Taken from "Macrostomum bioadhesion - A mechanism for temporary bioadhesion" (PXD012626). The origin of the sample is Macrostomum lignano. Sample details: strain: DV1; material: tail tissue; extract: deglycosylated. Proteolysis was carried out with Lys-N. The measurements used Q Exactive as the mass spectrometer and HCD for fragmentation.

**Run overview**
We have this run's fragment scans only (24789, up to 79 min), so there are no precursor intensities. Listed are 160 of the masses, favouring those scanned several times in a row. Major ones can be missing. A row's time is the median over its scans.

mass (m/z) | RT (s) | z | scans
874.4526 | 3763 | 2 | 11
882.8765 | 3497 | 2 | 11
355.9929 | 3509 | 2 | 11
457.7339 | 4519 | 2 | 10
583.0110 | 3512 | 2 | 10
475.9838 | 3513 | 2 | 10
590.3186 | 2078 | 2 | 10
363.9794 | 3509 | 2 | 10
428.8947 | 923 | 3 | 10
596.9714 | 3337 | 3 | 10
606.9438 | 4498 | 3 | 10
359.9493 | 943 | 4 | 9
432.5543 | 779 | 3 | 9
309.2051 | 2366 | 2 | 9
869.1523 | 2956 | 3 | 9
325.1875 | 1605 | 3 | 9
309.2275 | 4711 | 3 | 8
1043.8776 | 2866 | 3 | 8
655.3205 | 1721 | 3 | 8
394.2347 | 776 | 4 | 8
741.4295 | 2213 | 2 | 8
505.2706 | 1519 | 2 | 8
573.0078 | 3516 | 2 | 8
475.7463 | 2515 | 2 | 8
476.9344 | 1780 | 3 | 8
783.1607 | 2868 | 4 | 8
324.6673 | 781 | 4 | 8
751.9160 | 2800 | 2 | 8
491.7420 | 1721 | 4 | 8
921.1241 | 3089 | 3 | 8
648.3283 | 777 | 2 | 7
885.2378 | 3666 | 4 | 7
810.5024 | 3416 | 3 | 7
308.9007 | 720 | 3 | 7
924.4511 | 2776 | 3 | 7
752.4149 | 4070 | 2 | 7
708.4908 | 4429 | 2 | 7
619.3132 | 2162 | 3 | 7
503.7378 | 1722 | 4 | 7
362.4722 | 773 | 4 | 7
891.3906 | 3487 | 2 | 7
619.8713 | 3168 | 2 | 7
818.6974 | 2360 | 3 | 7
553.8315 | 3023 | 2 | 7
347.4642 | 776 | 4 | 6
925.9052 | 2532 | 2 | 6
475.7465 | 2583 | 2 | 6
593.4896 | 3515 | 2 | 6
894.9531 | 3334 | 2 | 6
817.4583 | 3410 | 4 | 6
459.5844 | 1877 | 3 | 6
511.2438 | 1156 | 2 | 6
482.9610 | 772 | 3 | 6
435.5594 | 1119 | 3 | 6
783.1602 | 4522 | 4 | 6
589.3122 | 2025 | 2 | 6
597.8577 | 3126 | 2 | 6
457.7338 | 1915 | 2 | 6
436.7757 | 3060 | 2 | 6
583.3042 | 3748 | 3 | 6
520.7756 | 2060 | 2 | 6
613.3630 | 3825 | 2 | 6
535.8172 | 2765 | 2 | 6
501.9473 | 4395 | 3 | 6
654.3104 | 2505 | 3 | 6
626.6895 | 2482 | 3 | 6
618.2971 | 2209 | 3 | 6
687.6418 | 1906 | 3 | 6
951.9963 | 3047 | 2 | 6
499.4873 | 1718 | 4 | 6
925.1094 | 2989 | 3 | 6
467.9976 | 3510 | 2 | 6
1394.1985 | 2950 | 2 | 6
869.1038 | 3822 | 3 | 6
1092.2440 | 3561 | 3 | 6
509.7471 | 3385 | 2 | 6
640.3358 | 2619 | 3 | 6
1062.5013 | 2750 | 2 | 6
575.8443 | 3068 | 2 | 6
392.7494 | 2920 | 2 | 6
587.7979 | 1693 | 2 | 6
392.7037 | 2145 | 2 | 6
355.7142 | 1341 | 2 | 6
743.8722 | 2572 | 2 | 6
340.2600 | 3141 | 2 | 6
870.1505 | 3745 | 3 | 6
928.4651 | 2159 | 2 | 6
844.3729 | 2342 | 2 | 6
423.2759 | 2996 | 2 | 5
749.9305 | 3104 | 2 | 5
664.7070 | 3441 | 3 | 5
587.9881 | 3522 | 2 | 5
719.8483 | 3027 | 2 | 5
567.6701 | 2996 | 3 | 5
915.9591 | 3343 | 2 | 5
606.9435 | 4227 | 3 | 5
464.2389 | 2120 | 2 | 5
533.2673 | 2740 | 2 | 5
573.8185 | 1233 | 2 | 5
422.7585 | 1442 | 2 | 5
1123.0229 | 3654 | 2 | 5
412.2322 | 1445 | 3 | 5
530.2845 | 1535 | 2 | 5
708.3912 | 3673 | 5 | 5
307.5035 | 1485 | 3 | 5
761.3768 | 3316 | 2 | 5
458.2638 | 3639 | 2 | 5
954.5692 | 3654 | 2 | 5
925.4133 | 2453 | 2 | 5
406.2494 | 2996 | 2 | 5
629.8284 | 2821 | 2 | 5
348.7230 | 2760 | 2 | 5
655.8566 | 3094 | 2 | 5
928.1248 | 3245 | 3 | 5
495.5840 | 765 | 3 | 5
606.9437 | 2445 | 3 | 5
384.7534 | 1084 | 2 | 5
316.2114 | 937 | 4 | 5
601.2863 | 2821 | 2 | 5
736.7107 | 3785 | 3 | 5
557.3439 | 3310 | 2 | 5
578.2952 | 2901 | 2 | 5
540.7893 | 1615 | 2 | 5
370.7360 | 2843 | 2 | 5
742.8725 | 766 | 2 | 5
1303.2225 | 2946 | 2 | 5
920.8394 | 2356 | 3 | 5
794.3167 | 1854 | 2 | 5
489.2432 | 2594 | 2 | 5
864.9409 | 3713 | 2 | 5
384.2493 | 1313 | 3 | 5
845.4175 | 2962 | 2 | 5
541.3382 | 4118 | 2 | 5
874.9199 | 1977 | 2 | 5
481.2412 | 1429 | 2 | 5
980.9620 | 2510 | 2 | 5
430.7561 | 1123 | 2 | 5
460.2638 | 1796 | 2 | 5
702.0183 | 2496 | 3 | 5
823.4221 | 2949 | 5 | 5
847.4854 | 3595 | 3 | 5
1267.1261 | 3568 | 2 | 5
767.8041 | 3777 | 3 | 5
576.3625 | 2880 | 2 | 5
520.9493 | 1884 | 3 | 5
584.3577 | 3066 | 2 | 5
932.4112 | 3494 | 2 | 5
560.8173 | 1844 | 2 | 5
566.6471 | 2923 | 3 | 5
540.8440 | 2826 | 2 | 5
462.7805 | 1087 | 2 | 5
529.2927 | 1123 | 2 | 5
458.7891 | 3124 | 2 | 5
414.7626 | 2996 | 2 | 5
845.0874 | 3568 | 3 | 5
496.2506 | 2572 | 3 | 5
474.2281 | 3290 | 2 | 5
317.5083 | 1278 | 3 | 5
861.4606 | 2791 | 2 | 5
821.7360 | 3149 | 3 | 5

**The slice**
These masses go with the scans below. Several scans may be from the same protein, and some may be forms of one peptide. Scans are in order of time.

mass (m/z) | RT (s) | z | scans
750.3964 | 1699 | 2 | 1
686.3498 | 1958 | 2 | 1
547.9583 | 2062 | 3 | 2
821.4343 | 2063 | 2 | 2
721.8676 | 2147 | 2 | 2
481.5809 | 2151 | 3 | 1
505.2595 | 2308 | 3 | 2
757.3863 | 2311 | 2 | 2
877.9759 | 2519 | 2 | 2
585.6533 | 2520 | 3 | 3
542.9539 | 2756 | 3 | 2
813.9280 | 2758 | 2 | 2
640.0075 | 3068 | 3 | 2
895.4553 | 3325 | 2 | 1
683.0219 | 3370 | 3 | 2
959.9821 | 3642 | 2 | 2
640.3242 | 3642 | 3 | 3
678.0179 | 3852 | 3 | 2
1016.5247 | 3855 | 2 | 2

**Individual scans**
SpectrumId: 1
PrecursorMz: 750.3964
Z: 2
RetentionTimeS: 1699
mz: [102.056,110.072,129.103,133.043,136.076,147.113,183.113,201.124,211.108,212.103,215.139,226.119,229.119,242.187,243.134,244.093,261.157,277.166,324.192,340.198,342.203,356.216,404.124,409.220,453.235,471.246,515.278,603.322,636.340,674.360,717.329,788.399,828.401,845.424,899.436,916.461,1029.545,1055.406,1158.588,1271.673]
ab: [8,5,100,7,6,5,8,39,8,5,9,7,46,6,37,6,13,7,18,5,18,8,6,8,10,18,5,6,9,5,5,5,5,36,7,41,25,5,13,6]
Proposed sequence: EVLELAGNAARDNK (confidence 0.99)
Fragment annotation: 102.056 a_1, 129.103 y_1-H2O, 147.113 y_1, 201.124 a_2, 211.108 b_2-H2O, 215.139 int LE-CO, 229.119 b_2, 243.134 int LE, 261.157 y_2, 324.192 b_3-H2O, 342.203 b_3, 356.216 int LEL, 453.235 b_4-H2O, 471.246 b_4, 515.278 y_10++, 603.322 y_5, 636.340 y_12++, 674.360 y_6, 788.399 y_7, 828.401 y_8-NH3, 845.424 y_8, 899.436 y_9-NH3, 916.461 y_9, 1029.545 y_10, 1158.588 y_11, 1271.673 y_12

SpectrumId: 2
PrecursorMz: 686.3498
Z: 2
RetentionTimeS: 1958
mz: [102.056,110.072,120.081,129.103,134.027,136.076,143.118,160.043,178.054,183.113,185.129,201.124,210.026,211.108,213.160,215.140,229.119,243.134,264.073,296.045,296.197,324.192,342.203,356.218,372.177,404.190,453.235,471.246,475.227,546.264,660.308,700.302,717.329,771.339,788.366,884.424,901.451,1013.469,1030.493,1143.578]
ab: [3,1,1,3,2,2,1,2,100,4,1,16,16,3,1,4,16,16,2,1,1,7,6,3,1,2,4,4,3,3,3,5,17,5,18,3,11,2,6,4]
Against scan 1, this peptide measures about 128.09 Da lighter. Shared peaks include scan 1's b_2, b_3 and b_4. Shifted by that mass: that scan's y_5 to 475.227 (y_4 here), y_6 to 546.264 (y_5 here), y_7 to 660.308 (y_6 here), y_8 to 717.329 (y_7 here), y_9 to 788.366 (y_8 here).
Proposed sequence: EVLELAGNAARDN (confidence 0.99)
Fragment annotation: 102.056 a_1, 185.129 int LA, 201.124 a_2, 211.108 b_2-H2O, 213.160 int VL, 215.140 int LE-CO, 229.119 b_2, 243.134 int LE, 324.192 b_3-H2O, 342.203 b_3, 356.218 int LEL, 404.190 y_3, 453.235 b_4-H2O, 471.246 b_4, 475.227 y_4, 546.264 y_5, 660.308 y_6, 700.302 y_7-NH3, 717.329 y_7, 771.339 y_8-NH3, 788.366 y_8, 884.424 y_9-NH3, 901.451 y_9, 1013.469 y_10-NH3, 1030.493 y_10, 1143.578 y_11

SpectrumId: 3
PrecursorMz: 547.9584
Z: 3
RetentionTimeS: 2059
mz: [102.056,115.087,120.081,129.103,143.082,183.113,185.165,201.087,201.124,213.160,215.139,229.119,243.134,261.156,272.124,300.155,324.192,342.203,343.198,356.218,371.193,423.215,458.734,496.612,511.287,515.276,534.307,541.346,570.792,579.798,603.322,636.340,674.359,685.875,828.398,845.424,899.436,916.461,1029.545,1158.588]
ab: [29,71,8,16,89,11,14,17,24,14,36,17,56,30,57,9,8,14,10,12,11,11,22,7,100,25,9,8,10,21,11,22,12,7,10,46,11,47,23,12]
Against scan 1, this peptide measures about 142.08 Da heavier. Shared peaks include scan 1's y_5, y_6, y_8, y_9, y_10, y_10++, y_11 and y_12++. Shifted by that mass: that scan's b_2 to 371.193 (b_4 here).
Proposed sequence: AAEVLELAGNAARDNK (confidence 0.99)
Fragment annotation: 102.056 immonium E, 115.087 a_2, 129.103 y_1-H2O, 143.082 b_2, 185.165 int VL-CO, 201.087 int AE, 201.124 int EV-CO, 213.160 int VL, 215.139 int LE-CO, 229.119 int EV, 243.134 int LE, 261.156 y_2, 272.124 b_3, 300.155 int AEV, 324.192 int EVL-H2O, 342.203 int EVL, 343.198 a_4, 356.218 int LEL, 371.193 b_4, 423.215 y_8++, 458.734 y_9++, 515.276 y_10++, 570.792 y_11-H2O++, 579.798 y_11++, 603.322 y_5, 636.340 y_12++, 674.359 y_6, 685.875 y_13++, 828.398 y_8-NH3, 845.424 y_8, 899.436 y_9-NH3, 916.461 y_9, 1029.545 y_10, 1158.588 y_11

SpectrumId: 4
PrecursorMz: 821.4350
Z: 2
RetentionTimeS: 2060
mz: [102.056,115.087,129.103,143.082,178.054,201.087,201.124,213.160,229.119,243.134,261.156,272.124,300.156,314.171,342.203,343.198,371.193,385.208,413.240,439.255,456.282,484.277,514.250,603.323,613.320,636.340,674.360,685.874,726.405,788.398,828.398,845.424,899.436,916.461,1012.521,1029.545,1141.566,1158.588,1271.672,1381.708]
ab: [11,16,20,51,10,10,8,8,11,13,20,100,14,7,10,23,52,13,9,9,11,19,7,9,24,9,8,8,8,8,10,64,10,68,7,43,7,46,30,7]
Same neutral mass as scan 3, at another charge and at about the same time. The peaks in common include that scan's y_5, y_6, y_8, y_9, y_10, y_11, y_12++ and y_13++.
Proposed sequence: AAEVLELAGNAARDNK (confidence 0.99)
Fragment annotation: 102.056 immonium E, 115.087 a_2, 129.103 y_1-H2O, 143.082 b_2, 201.087 int AE, 201.124 int EV-CO, 213.160 int VL, 229.119 int EV, 243.134 int LE, 261.156 y_2, 272.124 b_3, 300.156 int AEV, 314.171 int ELA, 342.203 int EVL, 343.198 a_4, 371.193 b_4, 413.240 int AEVL, 456.282 a_5, 484.277 b_5, 603.323 y_5, 613.320 b_6, 636.340 y_12++, 674.360 y_6, 685.874 y_13++, 726.405 b_7, 788.398 y_7, 828.398 y_8-NH3, 845.424 y_8, 899.436 y_9-NH3, 916.461 y_9, 1012.521 y_10-NH3, 1029.545 y_10, 1141.566 y_11-NH3, 1158.588 y_11, 1271.672 y_12, 1381.708 b_14

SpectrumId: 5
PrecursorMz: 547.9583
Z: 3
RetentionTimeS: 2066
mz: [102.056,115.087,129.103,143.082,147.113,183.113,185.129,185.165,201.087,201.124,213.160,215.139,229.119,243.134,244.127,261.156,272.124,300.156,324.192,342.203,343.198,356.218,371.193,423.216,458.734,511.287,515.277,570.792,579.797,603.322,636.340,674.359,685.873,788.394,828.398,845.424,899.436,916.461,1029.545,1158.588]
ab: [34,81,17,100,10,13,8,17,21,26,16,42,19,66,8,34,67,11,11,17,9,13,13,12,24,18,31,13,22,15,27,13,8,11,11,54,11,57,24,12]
The same precursor as scan 3 and at about the same time. The peaks in common include that scan's y_9, y_9++, y_10, y_10++, y_11, y_11++, y_12++ and y_13++.
Proposed sequence: AAEVLELAGNAARDNK (confidence 0.99)
Fragment annotation: 102.056 immonium E, 115.087 a_2, 129.103 y_1-H2O, 143.082 b_2, 147.113 y_1, 185.129 int LA, 185.165 int VL-CO, 201.087 int AE, 201.124 int EV-CO, 213.160 int VL, 215.139 int LE-CO, 229.119 int EV, 243.134 int LE, 244.127 a_3, 261.156 y_2, 272.124 b_3, 300.156 int AEV, 324.192 int EVL-H2O, 342.203 int EVL, 343.198 a_4, 356.218 int LEL, 371.193 b_4, 423.216 y_8++, 458.734 y_9++, 515.277 y_10++, 570.792 y_11-H2O++, 579.797 y_11++, 603.322 y_5, 636.340 y_12++, 674.359 y_6, 685.873 y_13++, 828.398 y_8-NH3, 845.424 y_8, 899.436 y_9-NH3, 916.461 y_9, 1029.545 y_10, 1158.588 y_11

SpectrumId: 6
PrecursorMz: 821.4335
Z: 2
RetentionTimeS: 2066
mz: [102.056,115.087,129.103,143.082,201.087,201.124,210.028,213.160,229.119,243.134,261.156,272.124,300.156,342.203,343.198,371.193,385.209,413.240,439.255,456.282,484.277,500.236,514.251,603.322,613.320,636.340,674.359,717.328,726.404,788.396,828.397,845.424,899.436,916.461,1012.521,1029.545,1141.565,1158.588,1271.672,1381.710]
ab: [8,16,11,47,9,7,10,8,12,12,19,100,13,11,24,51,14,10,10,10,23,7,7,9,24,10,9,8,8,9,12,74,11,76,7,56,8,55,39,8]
Same neutral mass as scan 5, at another charge and at about the same time. The peaks in common include that scan's y_2, y_5, y_6, y_8, y_9, y_10, y_11 and y_12++.
Proposed sequence: AAEVLELAGNAARDNK (confidence 0.99)
Fragment annotation: 102.056 immonium E, 115.087 a_2, 129.103 y_1-H2O, 143.082 b_2, 201.087 int AE, 201.124 int EV-CO, 213.160 int VL, 229.119 int EV, 243.134 int LE, 261.156 y_2, 272.124 b_3, 300.156 int AEV, 342.203 int EVL, 343.198 a_4, 371.193 b_4, 413.240 int AEVL, 456.282 a_5, 484.277 b_5, 603.322 y_5, 613.320 b_6, 636.340 y_12++, 674.359 y_6, 726.404 b_7, 788.396 y_7, 828.397 y_8-NH3, 845.424 y_8, 899.436 y_9-NH3, 916.461 y_9, 1012.521 y_10-NH3, 1029.545 y_10, 1141.565 y_11-NH3, 1158.588 y_11, 1271.672 y_12, 1381.710 b_14

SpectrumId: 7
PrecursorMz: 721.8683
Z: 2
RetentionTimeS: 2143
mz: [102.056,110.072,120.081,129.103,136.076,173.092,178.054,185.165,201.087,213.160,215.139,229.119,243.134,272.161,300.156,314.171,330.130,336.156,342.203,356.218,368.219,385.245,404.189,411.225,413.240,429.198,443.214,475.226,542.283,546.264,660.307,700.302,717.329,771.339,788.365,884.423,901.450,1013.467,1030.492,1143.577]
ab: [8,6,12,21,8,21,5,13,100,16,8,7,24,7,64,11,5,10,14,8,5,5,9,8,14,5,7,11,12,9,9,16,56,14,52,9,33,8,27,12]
Against scan 2, this peptide measures about 71.04 Da heavier. The peaks in common include scan 2's y_4, y_5, y_6, y_7, y_8, y_9, y_10 and y_11. Shifted by that mass: scan 2's b_2 to 300.156 (b_3 here), b_3 to 413.240 (b_4 here), b_4 to 542.283 (b_5 here).
Proposed sequence: AEVLELAGNAARDN (confidence 0.99)
Fragment annotation: 102.056 immonium E, 173.092 a_2, 185.165 int VL-CO, 201.087 b_2, 213.160 int VL, 215.139 int LE-CO, 229.119 int EV, 243.134 int LE, 272.161 a_3, 300.156 b_3, 314.171 int ELA, 342.203 int EVL, 356.218 int LEL, 385.245 a_4, 404.189 y_3, 413.240 b_4, 475.226 y_4, 542.283 b_5, 546.264 y_5, 660.307 y_6, 700.302 y_7-NH3, 717.329 y_7, 771.339 y_8-NH3, 788.365 y_8, 884.423 y_9-NH3, 901.450 y_9, 1013.467 y_10-NH3, 1030.492 y_10, 1143.577 y_11

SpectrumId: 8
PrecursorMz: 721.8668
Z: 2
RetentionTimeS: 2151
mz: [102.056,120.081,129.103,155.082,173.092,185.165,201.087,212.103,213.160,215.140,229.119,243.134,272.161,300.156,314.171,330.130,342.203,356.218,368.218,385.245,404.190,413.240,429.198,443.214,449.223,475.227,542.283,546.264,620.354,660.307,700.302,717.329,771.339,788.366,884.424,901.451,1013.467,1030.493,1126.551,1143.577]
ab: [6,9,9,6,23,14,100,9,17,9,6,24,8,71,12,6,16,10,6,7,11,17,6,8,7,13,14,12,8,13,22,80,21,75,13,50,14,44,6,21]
Same precursor as scan 7 and at about the same time. Recurring here: scan 7's y_4, y_5, y_6, y_7, y_8, y_9, y_10 and y_11.
Proposed sequence: AEVLELAGNAARDN (confidence 0.99)
Fragment annotation: 102.056 immonium E, 173.092 a_2, 185.165 int VL-CO, 201.087 b_2, 213.160 int VL, 215.140 int LE-CO, 229.119 int EV, 243.134 int LE, 272.161 a_3, 300.156 b_3, 314.171 int ELA, 342.203 int EVL, 356.218 int LEL, 385.245 a_4, 404.190 y_3, 413.240 b_4, 475.227 y_4, 542.283 b_5, 546.264 y_5, 660.307 y_6, 700.302 y_7-NH3, 717.329 y_7, 771.339 y_8-NH3, 788.366 y_8, 884.424 y_9-NH3, 901.451 y_9, 1013.467 y_10-NH3, 1030.493 y_10, 1126.551 y_11-NH3, 1143.577 y_11

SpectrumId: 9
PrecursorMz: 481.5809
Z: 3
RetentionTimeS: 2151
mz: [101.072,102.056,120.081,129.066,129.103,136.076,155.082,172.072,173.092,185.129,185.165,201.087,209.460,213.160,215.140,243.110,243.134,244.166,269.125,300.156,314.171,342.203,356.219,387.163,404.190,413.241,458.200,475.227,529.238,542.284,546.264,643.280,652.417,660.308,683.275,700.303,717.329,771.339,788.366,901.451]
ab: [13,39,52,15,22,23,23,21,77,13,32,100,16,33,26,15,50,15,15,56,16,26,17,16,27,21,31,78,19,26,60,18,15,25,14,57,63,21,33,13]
Same neutral mass as scan 7, in a different charge state and at about the same time. Shared peaks include that scan's b_5, y_3, y_4, y_5, y_6, y_7, y_8 and y_9.
Proposed sequence: AEVLELAGNAARDN (confidence 0.99)
Fragment annotation: 101.072 int AG-CO, 102.056 immonium E, 129.066 int AG, 172.072 int GN, 173.092 a_2, 185.129 int LA, 185.165 int VL-CO, 201.087 b_2, 213.160 int VL, 215.140 int LE-CO, 243.110 int AGN, 243.134 int LE, 300.156 b_3, 314.171 int ELA, 342.203 int EVL, 356.219 int LEL, 387.163 y_3-NH3, 404.190 y_3, 413.241 b_4, 458.200 y_4-NH3, 475.227 y_4, 529.238 y_5-NH3, 542.284 b_5, 546.264 y_5, 643.280 y_6-NH3, 660.308 y_6, 700.303 y_7-NH3, 717.329 y_7, 771.339 y_8-NH3, 788.366 y_8, 901.451 y_9

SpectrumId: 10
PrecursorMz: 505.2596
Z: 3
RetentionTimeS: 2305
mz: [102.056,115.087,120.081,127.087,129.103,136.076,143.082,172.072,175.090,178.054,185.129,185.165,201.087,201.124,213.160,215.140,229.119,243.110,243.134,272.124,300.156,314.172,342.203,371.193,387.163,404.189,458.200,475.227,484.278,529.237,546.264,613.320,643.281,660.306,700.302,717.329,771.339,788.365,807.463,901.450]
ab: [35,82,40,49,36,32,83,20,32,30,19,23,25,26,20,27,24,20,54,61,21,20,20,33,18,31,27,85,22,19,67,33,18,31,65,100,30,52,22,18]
Relative to scan 7, the neutral mass is about 71.03 Da heavier. Shared peaks include that scan's y_3, y_4, y_5, y_6, y_7, y_8 and y_9. Shifted by that mass: scan 7's b_2 to 272.124 (b_3 here), b_3 to 371.193 (b_4 here), b_4 to 484.278 (b_5 here), b_5 to 613.320 (b_6 here).
Proposed sequence: AAEVLELAGNAARDN (confidence 0.99)
Fragment annotation: 102.056 immonium E, 115.087 a_2, 143.082 b_2, 172.072 int GN, 185.129 int LA, 185.165 int VL-CO, 201.087 int AE, 201.124 int EV-CO, 213.160 int VL, 215.140 int LE-CO, 229.119 int EV, 243.110 int AGN, 243.134 int LE, 272.124 b_3, 300.156 int AEV, 314.172 int ELA, 342.203 int EVL, 371.193 b_4, 387.163 y_3-NH3, 404.189 y_3, 458.200 y_4-NH3, 475.227 y_4, 484.278 b_5, 529.237 y_5-NH3, 546.264 y_5, 613.320 b_6, 643.281 y_6-NH3, 660.306 y_6, 700.302 y_7-NH3, 717.329 y_7, 771.339 y_8-NH3, 788.365 y_8, 901.450 y_9

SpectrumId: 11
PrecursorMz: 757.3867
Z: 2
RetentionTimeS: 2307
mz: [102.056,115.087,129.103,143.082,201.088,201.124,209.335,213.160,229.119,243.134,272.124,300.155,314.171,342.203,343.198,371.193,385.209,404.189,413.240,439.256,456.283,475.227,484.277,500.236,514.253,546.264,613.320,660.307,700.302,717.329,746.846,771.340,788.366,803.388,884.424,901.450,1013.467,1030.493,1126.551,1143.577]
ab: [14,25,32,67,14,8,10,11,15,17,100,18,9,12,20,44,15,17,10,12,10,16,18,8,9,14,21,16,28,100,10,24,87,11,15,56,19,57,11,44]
Same neutral mass as scan 10, at another charge and at about the same time. Recurring here: that scan's b_6, y_3, y_4, y_5, y_6, y_7, y_8 and y_9.
Proposed sequence: AAEVLELAGNAARDN (confidence 0.99)
Fragment annotation: 102.056 immonium E, 115.087 a_2, 143.082 b_2, 201.088 int AE, 201.124 int EV-CO, 213.160 int VL, 229.119 int EV, 243.134 int LE, 272.124 b_3, 300.155 int AEV, 314.171 int ELA, 342.203 int EVL, 343.198 a_4, 371.193 b_4, 404.189 y_3, 413.240 int AEVL, 456.283 a_5, 475.227 y_4, 484.277 b_5, 546.264 y_5, 613.320 b_6, 660.307 y_6, 700.302 y_7-NH3, 717.329 y_7, 771.340 y_8-NH3, 788.366 y_8, 884.424 y_9-NH3, 901.450 y_9, 1013.467 y_10-NH3, 1030.493 y_10, 1126.551 y_11-NH3, 1143.577 y_11

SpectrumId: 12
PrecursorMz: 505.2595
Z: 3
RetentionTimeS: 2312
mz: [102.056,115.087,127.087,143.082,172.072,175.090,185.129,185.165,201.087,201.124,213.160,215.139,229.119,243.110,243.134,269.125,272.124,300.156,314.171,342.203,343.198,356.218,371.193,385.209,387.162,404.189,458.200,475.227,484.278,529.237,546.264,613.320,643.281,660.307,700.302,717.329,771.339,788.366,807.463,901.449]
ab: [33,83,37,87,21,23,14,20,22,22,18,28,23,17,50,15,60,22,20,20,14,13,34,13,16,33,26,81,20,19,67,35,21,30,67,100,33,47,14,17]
The same precursor as scan 10 and at about the same time. Shared peaks include scan 10's b_6, y_3, y_4, y_5, y_6, y_7, y_8 and y_9.
Proposed sequence: AAEVLELAGNAARDN (confidence 0.99)
Fragment annotation: 102.056 immonium E, 115.087 a_2, 143.082 b_2, 172.072 int GN, 185.129 int LA, 185.165 int VL-CO, 201.087 int AE, 201.124 int EV-CO, 213.160 int VL, 215.139 int LE-CO, 229.119 int EV, 243.110 int AGN, 243.134 int LE, 272.124 b_3, 300.156 int AEV, 314.171 int ELA, 342.203 int EVL, 343.198 a_4, 356.218 int LEL, 371.193 b_4, 387.162 y_3-NH3, 404.189 y_3, 458.200 y_4-NH3, 475.227 y_4, 484.278 b_5, 529.237 y_5-NH3, 546.264 y_5, 613.320 b_6, 643.281 y_6-NH3, 660.307 y_6, 700.302 y_7-NH3, 717.329 y_7, 771.339 y_8-NH3, 788.366 y_8, 901.449 y_9

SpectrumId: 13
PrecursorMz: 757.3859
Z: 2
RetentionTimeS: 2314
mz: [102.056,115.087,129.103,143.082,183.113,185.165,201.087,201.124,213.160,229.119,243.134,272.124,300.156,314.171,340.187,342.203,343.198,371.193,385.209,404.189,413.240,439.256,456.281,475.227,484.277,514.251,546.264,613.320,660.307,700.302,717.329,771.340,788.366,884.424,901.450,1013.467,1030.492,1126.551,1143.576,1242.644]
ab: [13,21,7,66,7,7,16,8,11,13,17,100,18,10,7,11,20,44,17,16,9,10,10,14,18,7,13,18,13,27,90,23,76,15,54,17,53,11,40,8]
Same neutral mass as scan 10, in a different charge state and at about the same time. Shared peaks include that scan's b_6, y_3, y_4, y_5, y_6, y_7, y_8 and y_9.
Proposed sequence: AAEVLELAGNAARDN (confidence 0.99)
Fragment annotation: 102.056 immonium E, 115.087 a_2, 143.082 b_2, 185.165 int VL-CO, 201.087 int AE, 201.124 int EV-CO, 213.160 int VL, 229.119 int EV, 243.134 int LE, 272.124 b_3, 300.156 int AEV, 314.171 int ELA, 342.203 int EVL, 343.198 a_4, 371.193 b_4, 404.189 y_3, 413.240 int AEVL, 456.281 a_5, 475.227 y_4, 484.277 b_5, 546.264 y_5, 613.320 b_6, 660.307 y_6, 700.302 y_7-NH3, 717.329 y_7, 771.340 y_8-NH3, 788.366 y_8, 884.424 y_9-NH3, 901.450 y_9, 1013.467 y_10-NH3, 1030.492 y_10, 1126.551 y_11-NH3, 1143.576 y_11, 1242.644 y_12

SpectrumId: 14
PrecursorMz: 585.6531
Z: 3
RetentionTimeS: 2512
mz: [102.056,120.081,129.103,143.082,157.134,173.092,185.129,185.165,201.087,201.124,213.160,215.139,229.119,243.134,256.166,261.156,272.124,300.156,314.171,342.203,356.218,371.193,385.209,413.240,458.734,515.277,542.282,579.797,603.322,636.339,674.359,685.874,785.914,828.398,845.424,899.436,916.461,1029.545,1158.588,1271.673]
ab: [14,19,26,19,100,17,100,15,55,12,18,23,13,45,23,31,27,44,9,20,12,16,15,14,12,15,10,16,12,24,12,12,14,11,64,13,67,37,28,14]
Compared with scan 4, this peptide measures about 113.08 Da heavier. The peaks in common include scan 4's y_6, y_8, y_9, y_10, y_11, y_12, y_12++ and y_13++. Moved by the same mass: scan 4's b_2 to 256.166 (b_3 here), b_3 to 385.209 (b_4 here).
Proposed sequence: LAAEVLELAGNAARDNK (confidence 0.99)
Fragment annotation: 102.056 immonium E, 129.103 y_1-H2O, 143.082 int AA, 157.134 a_2, 173.092 int AE-CO, 185.129 b_2, 185.165 int VL-CO, 201.087 int AE, 201.124 int EV-CO, 213.160 int VL, 215.139 int LE-CO, 229.119 int EV, 243.134 int LE, 256.166 b_3, 261.156 y_2, 272.124 int AAE, 300.156 int AEV, 314.171 int ELA, 342.203 int EVL, 356.218 int LEL, 371.193 int AAEV, 385.209 b_4, 413.240 int AEVL, 458.734 y_9++, 515.277 y_10++, 579.797 y_11++, 603.322 y_5, 636.339 y_12++, 674.359 y_6, 685.874 y_13++, 785.914 y_15++, 828.398 y_8-NH3, 845.424 y_8, 899.436 y_9-NH3, 916.461 y_9, 1029.545 y_10, 1158.588 y_11, 1271.673 y_12

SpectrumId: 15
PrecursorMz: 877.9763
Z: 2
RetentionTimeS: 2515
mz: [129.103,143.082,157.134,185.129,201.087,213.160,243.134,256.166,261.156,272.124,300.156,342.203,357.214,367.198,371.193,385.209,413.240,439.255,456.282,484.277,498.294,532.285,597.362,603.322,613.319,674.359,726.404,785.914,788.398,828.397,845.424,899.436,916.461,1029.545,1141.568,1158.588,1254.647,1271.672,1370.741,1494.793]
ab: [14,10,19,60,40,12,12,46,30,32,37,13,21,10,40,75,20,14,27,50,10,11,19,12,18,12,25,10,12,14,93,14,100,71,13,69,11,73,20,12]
Same neutral mass as scan 14, in a different charge state and at about the same time. The peaks in common include scan 14's y_5, y_6, y_8, y_9, y_10, y_11, y_12 and y_15++.
Proposed sequence: LAAEVLELAGNAARDNK (confidence 0.99)
Fragment annotation: 129.103 y_1-H2O, 143.082 int AA, 157.134 a_2, 185.129 b_2, 201.087 int AE, 213.160 int VL, 243.134 int LE, 256.166 b_3, 261.156 y_2, 272.124 int AAE, 300.156 int AEV, 342.203 int EVL, 357.214 a_4, 367.198 b_4-H2O, 371.193 int AAEV, 385.209 b_4, 413.240 int AEVL, 456.282 a_5, 484.277 b_5, 532.285 y_4, 597.362 b_6, 603.322 y_5, 674.359 y_6, 726.404 b_7, 785.914 y_15++, 788.398 y_7, 828.397 y_8-NH3, 845.424 y_8, 899.436 y_9-NH3, 916.461 y_9, 1029.545 y_10, 1141.568 y_11-NH3, 1158.588 y_11, 1254.647 y_12-NH3, 1271.672 y_12, 1370.741 y_13, 1494.793 b_15

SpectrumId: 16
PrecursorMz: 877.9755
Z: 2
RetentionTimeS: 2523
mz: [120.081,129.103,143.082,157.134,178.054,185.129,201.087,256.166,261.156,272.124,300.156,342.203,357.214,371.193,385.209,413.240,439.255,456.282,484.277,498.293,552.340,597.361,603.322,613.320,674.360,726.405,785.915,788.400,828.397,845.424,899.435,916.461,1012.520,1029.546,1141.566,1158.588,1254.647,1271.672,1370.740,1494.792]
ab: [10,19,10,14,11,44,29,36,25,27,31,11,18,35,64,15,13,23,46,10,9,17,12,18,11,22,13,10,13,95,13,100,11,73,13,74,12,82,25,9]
Same neutral mass as scan 14, in a different charge state and at about the same time. The peaks in common include scan 14's y_5, y_6, y_8, y_9, y_10, y_11, y_12 and y_15++.
Proposed sequence: LAAEVLELAGNAARDNK (confidence 0.99)
Fragment annotation: 129.103 y_1-H2O, 143.082 int AA, 157.134 a_2, 185.129 b_2, 201.087 int AE, 256.166 b_3, 261.156 y_2, 272.124 int AAE, 300.156 int AEV, 342.203 int EVL, 357.214 a_4, 371.193 int AAEV, 385.209 b_4, 413.240 int AEVL, 456.282 a_5, 484.277 b_5, 597.361 b_6, 603.322 y_5, 674.360 y_6, 726.405 b_7, 785.915 y_15++, 788.400 y_7, 828.397 y_8-NH3, 845.424 y_8, 899.435 y_9-NH3, 916.461 y_9, 1012.520 y_10-NH3, 1029.546 y_10, 1141.566 y_11-NH3, 1158.588 y_11, 1254.647 y_12-NH3, 1271.672 y_12, 1370.740 y_13, 1494.792 b_15

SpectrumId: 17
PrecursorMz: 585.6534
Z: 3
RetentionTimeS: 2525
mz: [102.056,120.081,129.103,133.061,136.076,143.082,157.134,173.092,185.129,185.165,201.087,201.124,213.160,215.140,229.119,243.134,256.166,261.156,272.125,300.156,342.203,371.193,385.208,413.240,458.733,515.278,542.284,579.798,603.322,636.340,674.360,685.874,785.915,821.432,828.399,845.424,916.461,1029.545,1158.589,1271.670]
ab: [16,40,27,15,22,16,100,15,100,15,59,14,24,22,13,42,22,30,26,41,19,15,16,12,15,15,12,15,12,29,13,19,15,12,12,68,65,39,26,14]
Same neutral mass as scan 15, at another charge and at about the same time. The peaks in common include scan 15's y_5, y_6, y_8, y_9, y_10, y_11, y_12 and y_15++.
Proposed sequence: LAAEVLELAGNAARDNK (confidence 0.99)
Fragment annotation: 102.056 immonium E, 129.103 y_1-H2O, 143.082 int AA, 157.134 a_2, 173.092 int AE-CO, 185.129 b_2, 185.165 int VL-CO, 201.087 int AE, 201.124 int EV-CO, 213.160 int VL, 215.140 int LE-CO, 229.119 int EV, 243.134 int LE, 256.166 b_3, 261.156 y_2, 272.125 int AAE, 300.156 int AEV, 342.203 int EVL, 371.193 int AAEV, 385.208 b_4, 413.240 int AEVL, 458.733 y_9++, 515.278 y_10++, 579.798 y_11++, 603.322 y_5, 636.340 y_12++, 674.360 y_6, 685.874 y_13++, 785.915 y_15++, 821.432 y_16++, 828.399 y_8-NH3, 845.424 y_8, 916.461 y_9, 1029.545 y_10, 1158.589 y_11, 1271.670 y_12

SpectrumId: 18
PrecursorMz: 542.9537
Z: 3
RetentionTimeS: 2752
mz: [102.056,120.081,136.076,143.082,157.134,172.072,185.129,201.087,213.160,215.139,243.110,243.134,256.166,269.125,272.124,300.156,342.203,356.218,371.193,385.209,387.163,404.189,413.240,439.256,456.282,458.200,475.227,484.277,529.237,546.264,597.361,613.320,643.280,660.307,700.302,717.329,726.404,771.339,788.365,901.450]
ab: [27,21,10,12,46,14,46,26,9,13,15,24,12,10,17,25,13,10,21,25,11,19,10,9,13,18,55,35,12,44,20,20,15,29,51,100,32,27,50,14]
Against scan 11, this peptide measures about 113.08 Da heavier. Recurring here: that scan's y_3, y_4, y_5, y_6, y_7, y_8 and y_9. Shifted by that mass: that scan's b_2 to 256.166 (b_3 here), b_3 to 385.209 (b_4 here), b_4 to 484.277 (b_5 here), b_5 to 597.361 (b_6 here), b_6 to 726.404 (b_7 here).
Proposed sequence: LAAEVLELAGNAARDN (confidence 0.99)
Fragment annotation: 102.056 immonium E, 143.082 int AA, 157.134 a_2, 172.072 int GN, 185.129 b_2, 201.087 int AE, 213.160 int VL, 215.139 int LE-CO, 243.110 int AGN, 243.134 int LE, 256.166 b_3, 272.124 int AAE, 300.156 int AEV, 342.203 int EVL, 356.218 int LEL, 371.193 int AAEV, 385.209 b_4, 387.163 y_3-NH3, 404.189 y_3, 413.240 int AEVL, 456.282 a_5, 458.200 y_4-NH3, 475.227 y_4, 484.277 b_5, 529.237 y_5-NH3, 546.264 y_5, 597.361 b_6, 643.280 y_6-NH3, 660.307 y_6, 700.302 y_7-NH3, 717.329 y_7, 726.404 b_7, 771.339 y_8-NH3, 788.365 y_8, 901.450 y_9

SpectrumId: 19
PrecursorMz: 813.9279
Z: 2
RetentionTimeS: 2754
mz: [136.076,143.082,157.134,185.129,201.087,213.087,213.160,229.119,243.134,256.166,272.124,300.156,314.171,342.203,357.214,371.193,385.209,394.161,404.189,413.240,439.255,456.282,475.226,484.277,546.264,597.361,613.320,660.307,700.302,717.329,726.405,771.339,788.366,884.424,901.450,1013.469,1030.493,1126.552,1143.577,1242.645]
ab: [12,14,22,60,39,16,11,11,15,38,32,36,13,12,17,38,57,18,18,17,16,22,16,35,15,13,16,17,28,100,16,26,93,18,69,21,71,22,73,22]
The same neutral mass as scan 18, at another charge and at about the same time. Shared peaks include that scan's b_7, y_3, y_4, y_5, y_6, y_7, y_8 and y_9.
Proposed sequence: LAAEVLELAGNAARDN (confidence 0.99)
Fragment annotation: 143.082 int AA, 157.134 a_2, 185.129 b_2, 201.087 int AE, 213.160 int VL, 229.119 int EV, 243.134 int LE, 256.166 b_3, 272.124 int AAE, 300.156 int AEV, 314.171 int ELA, 342.203 int EVL, 357.214 a_4, 371.193 int AAEV, 385.209 b_4, 404.189 y_3, 413.240 int AEVL, 456.282 a_5, 475.226 y_4, 484.277 b_5, 546.264 y_5, 597.361 b_6, 660.307 y_6, 700.302 y_7-NH3, 717.329 y_7, 726.405 b_7, 771.339 y_8-NH3, 788.366 y_8, 884.424 y_9-NH3, 901.450 y_9, 1013.469 y_10-NH3, 1030.493 y_10, 1126.552 y_11-NH3, 1143.577 y_11, 1242.645 y_12

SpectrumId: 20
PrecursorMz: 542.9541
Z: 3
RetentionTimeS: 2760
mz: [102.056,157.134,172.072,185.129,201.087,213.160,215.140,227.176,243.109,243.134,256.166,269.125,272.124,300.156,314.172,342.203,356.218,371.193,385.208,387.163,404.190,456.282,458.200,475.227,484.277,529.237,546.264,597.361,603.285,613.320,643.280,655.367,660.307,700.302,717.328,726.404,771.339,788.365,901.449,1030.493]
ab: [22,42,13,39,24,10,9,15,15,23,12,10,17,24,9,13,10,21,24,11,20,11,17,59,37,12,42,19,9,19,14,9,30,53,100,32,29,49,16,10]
Same neutral mass as scan 19, at another charge and at about the same time. Recurring here: that scan's y_3, y_4, y_5, y_6, y_7, y_8, y_9 and y_10.
Proposed sequence: LAAEVLELAGNAARDN (confidence 0.99)
Fragment annotation: 102.056 immonium E, 157.134 a_2, 172.072 int GN, 185.129 b_2, 201.087 int AE, 213.160 int VL, 215.140 int LE-CO, 243.109 int AGN, 243.134 int LE, 256.166 b_3, 272.124 int AAE, 300.156 int AEV, 314.172 int ELA, 342.203 int EVL, 356.218 int LEL, 371.193 int AAEV, 385.208 b_4, 387.163 y_3-NH3, 404.190 y_3, 456.282 a_5, 458.200 y_4-NH3, 475.227 y_4, 484.277 b_5, 529.237 y_5-NH3, 546.264 y_5, 597.361 b_6, 643.280 y_6-NH3, 660.307 y_6, 700.302 y_7-NH3, 717.328 y_7, 726.404 b_7, 771.339 y_8-NH3, 788.365 y_8, 901.449 y_9, 1030.493 y_10

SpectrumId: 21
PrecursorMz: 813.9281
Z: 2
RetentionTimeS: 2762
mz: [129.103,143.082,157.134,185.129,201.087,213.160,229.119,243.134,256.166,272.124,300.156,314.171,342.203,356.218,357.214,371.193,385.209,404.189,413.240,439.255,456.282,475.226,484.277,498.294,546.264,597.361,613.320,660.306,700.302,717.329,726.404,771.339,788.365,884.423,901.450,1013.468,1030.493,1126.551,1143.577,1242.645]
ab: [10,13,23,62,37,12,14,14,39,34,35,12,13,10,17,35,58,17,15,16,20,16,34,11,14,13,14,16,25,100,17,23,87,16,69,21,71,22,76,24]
Same precursor as scan 19 and at about the same time. Shared peaks include scan 19's y_5, y_6, y_7, y_8, y_9, y_10, y_11 and y_12.
Proposed sequence: LAAEVLELAGNAARDN (confidence 0.99)
Fragment annotation: 143.082 int AA, 157.134 a_2, 185.129 b_2, 201.087 int AE, 213.160 int VL, 229.119 int EV, 243.134 int LE, 256.166 b_3, 272.124 int AAE, 300.156 int AEV, 314.171 int ELA, 342.203 int EVL, 356.218 int LEL, 357.214 a_4, 371.193 int AAEV, 385.209 b_4, 404.189 y_3, 413.240 int AEVL, 456.282 a_5, 475.226 y_4, 484.277 b_5, 546.264 y_5, 597.361 b_6, 660.306 y_6, 700.302 y_7-NH3, 717.329 y_7, 726.404 b_7, 771.339 y_8-NH3, 788.365 y_8, 884.423 y_9-NH3, 901.450 y_9, 1013.468 y_10-NH3, 1030.493 y_10, 1126.551 y_11-NH3, 1143.577 y_11, 1242.645 y_12

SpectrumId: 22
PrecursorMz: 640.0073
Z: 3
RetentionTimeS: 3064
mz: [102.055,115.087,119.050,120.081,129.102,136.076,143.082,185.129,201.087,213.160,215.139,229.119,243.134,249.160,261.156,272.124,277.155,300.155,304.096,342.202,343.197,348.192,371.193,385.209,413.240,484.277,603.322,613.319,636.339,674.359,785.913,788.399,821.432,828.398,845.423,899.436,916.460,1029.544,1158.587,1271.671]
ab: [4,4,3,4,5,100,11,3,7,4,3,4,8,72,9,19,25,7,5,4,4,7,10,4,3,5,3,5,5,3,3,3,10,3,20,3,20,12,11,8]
Compared with scan 17, the neutral mass is about 163.06 Da heavier. Recurring here: that scan's y_8, y_9, y_10, y_11, y_12, y_12++, y_15++ and y_16++. Moved by the same mass: that scan's b_2 to 348.192 (b_3 here).
Proposed sequence: YLAAEVLELAGNAARDNK (confidence 0.99)
Fragment annotation: 102.055 immonium E, 115.087 int AA-CO, 129.102 y_1-H2O, 136.076 immonium Y, 143.082 int AA, 185.129 int LA, 201.087 int AE, 213.160 int VL, 215.139 int LE-CO, 229.119 int EV, 243.134 int LE, 249.160 a_2, 261.156 y_2, 272.124 int AAE, 277.155 b_2, 300.155 int AEV, 342.202 int EVL, 348.192 b_3, 371.193 int AAEV, 385.209 int LAAE, 413.240 int AEVL, 603.322 y_5, 636.339 y_12++, 674.359 y_6, 785.913 y_15++, 788.399 y_7, 821.432 y_16++, 828.398 y_8-NH3, 845.423 y_8, 899.436 y_9-NH3, 916.460 y_9, 1029.544 y_10, 1158.587 y_11, 1271.671 y_12

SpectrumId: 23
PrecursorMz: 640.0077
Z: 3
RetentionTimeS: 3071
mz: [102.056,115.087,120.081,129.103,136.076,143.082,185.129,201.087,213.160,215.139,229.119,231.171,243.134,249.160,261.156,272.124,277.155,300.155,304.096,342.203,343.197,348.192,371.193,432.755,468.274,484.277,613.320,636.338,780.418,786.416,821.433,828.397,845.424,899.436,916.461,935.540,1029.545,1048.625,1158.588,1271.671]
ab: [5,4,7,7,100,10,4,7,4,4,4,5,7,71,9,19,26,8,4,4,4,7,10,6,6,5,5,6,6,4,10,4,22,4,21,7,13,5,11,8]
Same precursor as scan 22 and at about the same time. The peaks in common include scan 22's y_2, y_8, y_9, y_10, y_11, y_12, y_12++ and y_16++.
Proposed sequence: YLAAEVLELAGNAARDNK (confidence 0.90)
Fragment annotation: 102.056 immonium E, 115.087 int AA-CO, 129.103 y_1-H2O, 136.076 immonium Y, 143.082 int AA, 185.129 int LA, 201.087 int AE, 213.160 int VL, 215.139 int LE-CO, 229.119 int EV, 243.134 int LE, 249.160 a_2, 261.156 y_2, 272.124 int AAE, 277.155 b_2, 300.155 int AEV, 342.203 int EVL, 348.192 b_3, 371.193 int AAEV, 636.338 y_12++, 821.433 y_16++, 828.397 y_8-NH3, 845.424 y_8, 899.436 y_9-NH3, 916.461 y_9, 1029.545 y_10, 1158.588 y_11, 1271.671 y_12

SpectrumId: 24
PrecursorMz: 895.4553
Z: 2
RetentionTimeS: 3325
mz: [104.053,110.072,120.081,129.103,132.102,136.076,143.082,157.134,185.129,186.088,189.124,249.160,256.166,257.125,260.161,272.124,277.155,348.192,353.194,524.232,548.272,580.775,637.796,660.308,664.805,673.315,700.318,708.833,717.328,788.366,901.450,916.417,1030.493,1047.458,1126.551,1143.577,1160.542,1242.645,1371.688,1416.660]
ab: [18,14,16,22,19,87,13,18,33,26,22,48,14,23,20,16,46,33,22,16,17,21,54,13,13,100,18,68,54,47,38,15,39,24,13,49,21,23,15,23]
Relative to scan 22, the neutral mass is about 128.10 Da lighter. Recurring here: scan 22's b_2 and b_3. Moved by the same mass: scan 22's y_7 to 660.308 (y_6 here), y_8 to 717.328 (y_7 here), y_9 to 788.366 (y_8 here), y_10 to 901.450 (y_9 here), y_11 to 1030.493 (y_10 here).
Proposed sequence: YLAAEVLELAGNAARDN (confidence 0.90)
Fragment annotation: 136.076 immonium Y, 143.082 int AA, 157.134 int LA-CO, 185.129 int LA, 186.088 int NA, 249.160 a_2, 256.166 int LAA, 257.125 int NAA, 272.124 int AAE, 277.155 b_2, 348.192 b_3, 548.272 b_5, 660.308 y_6, 717.328 y_7, 788.366 y_8, 901.450 y_9, 1030.493 y_10, 1126.551 y_11-NH3, 1143.577 y_11, 1242.645 y_12, 1371.688 y_13

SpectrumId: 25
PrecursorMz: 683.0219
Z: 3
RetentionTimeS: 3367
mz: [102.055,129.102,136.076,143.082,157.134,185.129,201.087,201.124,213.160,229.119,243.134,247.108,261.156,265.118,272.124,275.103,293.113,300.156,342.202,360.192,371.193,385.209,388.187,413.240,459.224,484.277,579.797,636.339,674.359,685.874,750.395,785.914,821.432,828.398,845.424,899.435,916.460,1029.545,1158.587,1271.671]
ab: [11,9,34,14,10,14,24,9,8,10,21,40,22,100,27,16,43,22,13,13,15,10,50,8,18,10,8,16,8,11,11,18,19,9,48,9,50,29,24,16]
Relative to scan 23, this peptide measures about 129.04 Da heavier. Shared peaks include that scan's y_2, y_8, y_9, y_10, y_11, y_12, y_12++ and y_16++.
Proposed sequence: EYLAAEVLELAGNAARDNK (confidence 0.99)
Fragment annotation: 102.055 a_1, 129.102 y_1-H2O, 136.076 immonium Y, 143.082 int AA, 157.134 int LA-CO, 185.129 int LA, 201.087 int AE, 201.124 int EV-CO, 213.160 int VL, 229.119 int EV, 243.134 int LE, 261.156 y_2, 265.118 a_2, 272.124 int AAE, 275.103 b_2-H2O, 293.113 b_2, 300.156 int AEV, 342.202 int EVL, 371.193 int AAEV, 385.209 int LAAE, 388.187 b_3-H2O, 413.240 int AEVL, 459.224 b_4-H2O, 579.797 y_11++, 636.339 y_12++, 674.359 y_6, 685.874 y_13++, 750.395 y_14++, 785.914 y_15++, 821.432 y_16++, 828.398 y_8-NH3, 845.424 y_8, 899.435 y_9-NH3, 916.460 y_9, 1029.545 y_10, 1158.587 y_11, 1271.671 y_12

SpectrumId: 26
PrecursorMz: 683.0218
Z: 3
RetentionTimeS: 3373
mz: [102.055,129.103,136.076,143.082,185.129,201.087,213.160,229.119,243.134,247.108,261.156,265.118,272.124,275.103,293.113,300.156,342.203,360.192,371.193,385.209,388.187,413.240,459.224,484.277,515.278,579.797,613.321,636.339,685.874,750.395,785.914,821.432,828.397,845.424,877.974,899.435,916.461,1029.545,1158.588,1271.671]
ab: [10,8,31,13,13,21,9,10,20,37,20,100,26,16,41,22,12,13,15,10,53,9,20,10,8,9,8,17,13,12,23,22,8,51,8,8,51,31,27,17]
Same precursor as scan 25 and at about the same time. Recurring here: scan 25's y_11, y_11++, y_12, y_12++, y_13++, y_14++, y_15++ and y_16++.
Proposed sequence: EYLAAEVLELAGNAARDNK (confidence 0.99)
Fragment annotation: 102.055 a_1, 129.103 y_1-H2O, 136.076 immonium Y, 143.082 int AA, 185.129 int LA, 201.087 int AE, 213.160 int VL, 229.119 int EV, 243.134 int LE, 261.156 y_2, 265.118 a_2, 272.124 int AAE, 275.103 b_2-H2O, 293.113 b_2, 300.156 int AEV, 342.203 int EVL, 371.193 int AAEV, 385.209 int LAAE, 388.187 b_3-H2O, 413.240 int AEVL, 459.224 b_4-H2O, 515.278 y_10++, 579.797 y_11++, 636.339 y_12++, 685.874 y_13++, 750.395 y_14++, 785.914 y_15++, 821.432 y_16++, 828.397 y_8-NH3, 845.424 y_8, 877.974 y_17++, 899.435 y_9-NH3, 916.461 y_9, 1029.545 y_10, 1158.588 y_11, 1271.671 y_12

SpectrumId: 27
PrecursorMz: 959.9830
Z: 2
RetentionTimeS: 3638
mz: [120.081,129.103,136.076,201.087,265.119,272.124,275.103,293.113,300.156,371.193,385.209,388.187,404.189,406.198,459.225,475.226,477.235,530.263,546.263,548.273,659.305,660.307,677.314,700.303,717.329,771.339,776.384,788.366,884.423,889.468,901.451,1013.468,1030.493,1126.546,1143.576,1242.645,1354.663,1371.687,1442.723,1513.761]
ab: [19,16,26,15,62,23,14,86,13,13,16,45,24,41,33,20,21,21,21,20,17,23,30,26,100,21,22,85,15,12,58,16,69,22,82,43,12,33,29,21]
Compared with scan 26, this peptide measures about 128.09 Da lighter. Shared peaks include scan 26's b_2. Moved by the same mass: scan 26's y_8 to 717.329 (y_7 here), y_9 to 788.366 (y_8 here), y_10 to 901.451 (y_9 here), y_11 to 1030.493 (y_10 here), y_12 to 1143.576 (y_11 here).
Proposed sequence: EYLAAEVLELAGNAARDN (confidence 0.99)
Fragment annotation: 136.076 immonium Y, 201.087 int AE, 265.119 a_2, 272.124 int AAE, 275.103 b_2-H2O, 293.113 b_2, 300.156 int AEV, 371.193 int AAEV, 385.209 int LAAE, 388.187 b_3-H2O, 404.189 y_3, 406.198 b_3, 459.225 b_4-H2O, 475.226 y_4, 477.235 b_4, 530.263 b_5-H2O, 546.263 y_5, 548.273 b_5, 659.305 b_6-H2O, 660.307 y_6, 677.314 b_6, 700.303 y_7-NH3, 717.329 y_7, 771.339 y_8-NH3, 776.384 b_7, 788.366 y_8, 884.423 y_9-NH3, 889.468 b_8, 901.451 y_9, 1013.468 y_10-NH3, 1030.493 y_10, 1126.546 y_11-NH3, 1143.576 y_11, 1242.645 y_12, 1354.663 y_13-NH3, 1371.687 y_13, 1442.723 y_14, 1513.761 y_15

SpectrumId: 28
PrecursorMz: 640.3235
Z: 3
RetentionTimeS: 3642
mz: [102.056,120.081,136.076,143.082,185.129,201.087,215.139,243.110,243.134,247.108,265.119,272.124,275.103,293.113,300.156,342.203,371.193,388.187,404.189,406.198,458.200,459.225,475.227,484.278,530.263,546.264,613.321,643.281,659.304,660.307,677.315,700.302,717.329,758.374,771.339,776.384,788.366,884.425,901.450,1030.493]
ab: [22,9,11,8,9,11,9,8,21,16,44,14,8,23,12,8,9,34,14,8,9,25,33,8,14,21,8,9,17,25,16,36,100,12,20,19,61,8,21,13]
Same neutral mass as scan 27, in a different charge state and at about the same time. Shared peaks include that scan's y_3, y_4, y_5, y_6, y_7, y_8, y_9 and y_10.
Proposed sequence: EYLAAEVLELAGNAARDN (confidence 0.99)
Fragment annotation: 102.056 a_1, 136.076 immonium Y, 143.082 int AA, 185.129 int LA, 201.087 int AE, 215.139 int LE-CO, 243.110 int AGN, 243.134 int LE, 265.119 a_2, 272.124 int AAE, 275.103 b_2-H2O, 293.113 b_2, 300.156 int AEV, 342.203 int EVL, 371.193 int AAEV, 388.187 b_3-H2O, 404.189 y_3, 406.198 b_3, 458.200 y_4-NH3, 459.225 b_4-H2O, 475.227 y_4, 530.263 b_5-H2O, 546.264 y_5, 643.281 y_6-NH3, 659.304 b_6-H2O, 660.307 y_6, 677.315 b_6, 700.302 y_7-NH3, 717.329 y_7, 758.374 b_7-H2O, 771.339 y_8-NH3, 776.384 b_7, 788.366 y_8, 884.425 y_9-NH3, 901.450 y_9, 1030.493 y_10

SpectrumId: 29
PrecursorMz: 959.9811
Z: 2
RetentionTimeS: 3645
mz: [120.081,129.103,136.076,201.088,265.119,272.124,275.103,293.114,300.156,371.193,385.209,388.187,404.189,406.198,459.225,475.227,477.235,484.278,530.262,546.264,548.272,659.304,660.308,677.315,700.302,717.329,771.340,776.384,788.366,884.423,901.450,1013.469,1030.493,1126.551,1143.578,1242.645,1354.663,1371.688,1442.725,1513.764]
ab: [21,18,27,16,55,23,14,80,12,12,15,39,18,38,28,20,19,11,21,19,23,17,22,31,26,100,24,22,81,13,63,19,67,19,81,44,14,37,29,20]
The same neutral mass as scan 28, at another charge and at about the same time. Shared peaks include that scan's y_3, y_4, y_5, y_6, y_7, y_8, y_9 and y_10.
Proposed sequence: EYLAAEVLELAGNAARDN (confidence 0.99)
Fragment annotation: 136.076 immonium Y, 201.088 int AE, 265.119 a_2, 272.124 int AAE, 275.103 b_2-H2O, 293.114 b_2, 300.156 int AEV, 371.193 int AAEV, 385.209 int LAAE, 388.187 b_3-H2O, 404.189 y_3, 406.198 b_3, 459.225 b_4-H2O, 475.227 y_4, 477.235 b_4, 530.262 b_5-H2O, 546.264 y_5, 548.272 b_5, 659.304 b_6-H2O, 660.308 y_6, 677.315 b_6, 700.302 y_7-NH3, 717.329 y_7, 771.340 y_8-NH3, 776.384 b_7, 788.366 y_8, 884.423 y_9-NH3, 901.450 y_9, 1013.469 y_10-NH3, 1030.493 y_10, 1126.551 y_11-NH3, 1143.578 y_11, 1242.645 y_12, 1354.663 y_13-NH3, 1371.688 y_13, 1442.725 y_14, 1513.764 y_15

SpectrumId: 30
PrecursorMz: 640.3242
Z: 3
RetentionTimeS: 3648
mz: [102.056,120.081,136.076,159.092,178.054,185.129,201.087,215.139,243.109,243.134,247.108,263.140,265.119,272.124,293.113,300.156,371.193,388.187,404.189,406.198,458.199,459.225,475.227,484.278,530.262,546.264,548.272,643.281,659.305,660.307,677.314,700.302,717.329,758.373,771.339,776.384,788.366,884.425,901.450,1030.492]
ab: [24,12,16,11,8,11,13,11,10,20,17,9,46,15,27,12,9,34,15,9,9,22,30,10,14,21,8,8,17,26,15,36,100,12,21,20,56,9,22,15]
The same neutral mass as scan 27, in a different charge state and at about the same time. Recurring here: scan 27's y_3, y_4, y_5, y_6, y_7, y_8, y_9 and y_10.
Proposed sequence: EYLAAEVLELAGNAARDN (confidence 0.99)
Fragment annotation: 102.056 a_1, 136.076 immonium Y, 185.129 int LA, 201.087 int AE, 215.139 int LE-CO, 243.109 int AGN, 243.134 int LE, 265.119 a_2, 272.124 int AAE, 293.113 b_2, 300.156 int AEV, 371.193 int AAEV, 388.187 b_3-H2O, 404.189 y_3, 406.198 b_3, 458.199 y_4-NH3, 459.225 b_4-H2O, 475.227 y_4, 530.262 b_5-H2O, 546.264 y_5, 548.272 b_5, 643.281 y_6-NH3, 659.305 b_6-H2O, 660.307 y_6, 677.314 b_6, 700.302 y_7-NH3, 717.329 y_7, 758.373 b_7-H2O, 771.339 y_8-NH3, 776.384 b_7, 788.366 y_8, 884.425 y_9-NH3, 901.450 y_9, 1030.492 y_10

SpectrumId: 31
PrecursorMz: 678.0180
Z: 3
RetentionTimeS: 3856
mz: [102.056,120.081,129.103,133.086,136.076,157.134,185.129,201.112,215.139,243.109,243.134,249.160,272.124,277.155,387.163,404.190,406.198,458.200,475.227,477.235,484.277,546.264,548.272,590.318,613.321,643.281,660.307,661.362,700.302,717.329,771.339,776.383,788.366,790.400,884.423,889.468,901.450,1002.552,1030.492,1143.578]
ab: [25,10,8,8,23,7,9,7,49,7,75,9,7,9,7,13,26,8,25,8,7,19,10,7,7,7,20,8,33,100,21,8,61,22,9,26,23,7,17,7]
Compared with scan 27, the neutral mass is about 113.08 Da heavier. The peaks in common include scan 27's y_4, y_5, y_6, y_7, y_8, y_9, y_10 and y_11. Moved by the same mass: that scan's b_2 to 406.198 (b_3 here), b_4 to 590.318 (b_5 here), b_5 to 661.362 (b_6 here), b_6 to 790.400 (b_7 here), b_7 to 889.468 (b_8 here).
Proposed sequence: LEYLAAEVLELAGNAARDN (confidence 0.99)
Fragment annotation: 102.056 immonium E, 136.076 immonium Y, 157.134 int LA-CO, 185.129 int LA, 215.139 a_2, 243.109 int AGN, 243.134 b_2, 249.160 int YL-CO, 272.124 int AAE, 277.155 int YL, 387.163 y_3-NH3, 404.190 y_3, 406.198 b_3, 458.200 y_4-NH3, 475.227 y_4, 477.235 int EYLA, 546.264 y_5, 590.318 b_5, 643.281 y_6-NH3, 660.307 y_6, 661.362 b_6, 700.302 y_7-NH3, 717.329 y_7, 771.339 y_8-NH3, 788.366 y_8, 790.400 b_7, 884.423 y_9-NH3, 889.468 b_8, 901.450 y_9, 1002.552 b_9, 1030.492 y_10, 1143.578 y_11

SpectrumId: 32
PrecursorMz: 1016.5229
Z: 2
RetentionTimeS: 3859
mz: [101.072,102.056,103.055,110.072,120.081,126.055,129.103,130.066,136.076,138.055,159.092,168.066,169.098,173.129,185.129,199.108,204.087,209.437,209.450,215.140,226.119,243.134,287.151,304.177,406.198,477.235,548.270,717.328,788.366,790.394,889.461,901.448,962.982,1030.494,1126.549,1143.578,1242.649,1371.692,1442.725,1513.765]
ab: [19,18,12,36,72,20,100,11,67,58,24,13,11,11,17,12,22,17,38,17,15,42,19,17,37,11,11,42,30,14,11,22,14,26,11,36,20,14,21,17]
The same neutral mass as scan 31, at another charge and at about the same time. The peaks in common include scan 31's b_3, b_7, b_8, y_7, y_8, y_9, y_10 and y_11.
Proposed sequence: LEYLAAEVLELAGNAARDN (confidence 0.99)
Fragment annotation: 102.056 immonium E, 136.076 immonium Y, 185.129 int LA, 215.140 a_2, 243.134 b_2, 406.198 b_3, 477.235 int EYLA, 717.328 y_7, 788.366 y_8, 790.394 b_7, 889.461 b_8, 901.448 y_9, 1030.494 y_10, 1126.549 y_11-NH3, 1143.578 y_11, 1242.649 y_12, 1371.692 y_13, 1442.725 y_14, 1513.765 y_15

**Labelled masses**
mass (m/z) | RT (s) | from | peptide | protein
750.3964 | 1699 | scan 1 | EVLELAGNAARDNK | Histone H2A (A0A267EPL1)
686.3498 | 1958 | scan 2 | EVLELAGNAARDN | Histone H2A (A0A267EPL1)
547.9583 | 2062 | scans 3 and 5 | AAEVLELAGNAARDNK | Histone H2A (A0A267EPL1)
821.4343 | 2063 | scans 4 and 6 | AAEVLELAGNAARDNK | Histone H2A (A0A267EPL1)
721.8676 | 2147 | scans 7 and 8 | AEVLELAGNAARDN | Histone H2A (A0A267EPL1)
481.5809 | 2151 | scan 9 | AEVLELAGNAARDN | Histone H2A (A0A267EPL1)
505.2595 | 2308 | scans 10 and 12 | AAEVLELAGNAARDN | Histone H2A (A0A267EPL1)
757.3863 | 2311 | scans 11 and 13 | AAEVLELAGNAARDN | Histone H2A (A0A267EPL1)
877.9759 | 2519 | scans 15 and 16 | LAAEVLELAGNAARDNK | Histone H2A (A0A267EPL1)
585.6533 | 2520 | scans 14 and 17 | LAAEVLELAGNAARDNK | Histone H2A (A0A267EPL1)
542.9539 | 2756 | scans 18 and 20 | LAAEVLELAGNAARDN | Histone H2A (A0A267EPL1)
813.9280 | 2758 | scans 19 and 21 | LAAEVLELAGNAARDN | Histone H2A (A0A267EPL1)
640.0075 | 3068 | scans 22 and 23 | YLAAEVLELAGNAARDNK | Histone H2A (A0A267EPL1)
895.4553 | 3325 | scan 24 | YLAAEVLELAGNAARDN | Histone H2A (A0A267EPL1)
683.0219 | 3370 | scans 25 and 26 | EYLAAEVLELAGNAARDNK | Histone H2A (A0A267EPL1)
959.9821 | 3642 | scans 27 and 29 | EYLAAEVLELAGNAARDN | Histone H2A (A0A267EPL1)
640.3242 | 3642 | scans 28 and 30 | EYLAAEVLELAGNAARDN | Histone H2A (A0A267EPL1)
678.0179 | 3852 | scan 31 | LEYLAAEVLELAGNAARDN | Histone H2A (A0A267EPL1)
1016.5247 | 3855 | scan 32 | LEYLAAEVLELAGNAARDN | Histone H2A (A0A267EPL1)

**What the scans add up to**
- Scans 1, 2, 3, 4, 5, 6, 7, 8, 9, 10, 11, 12, 13, 14, 15, 16, 17, 18, 19, 20, 21, 22, 23, 24, 25, 26, 27, 28, 29, 30, 31 and 32: 12 peptides of Histone H2A (BOX15_Mlig006486g1, A0A267EPL1). These scans cover residues 73-92 of its 144 residues.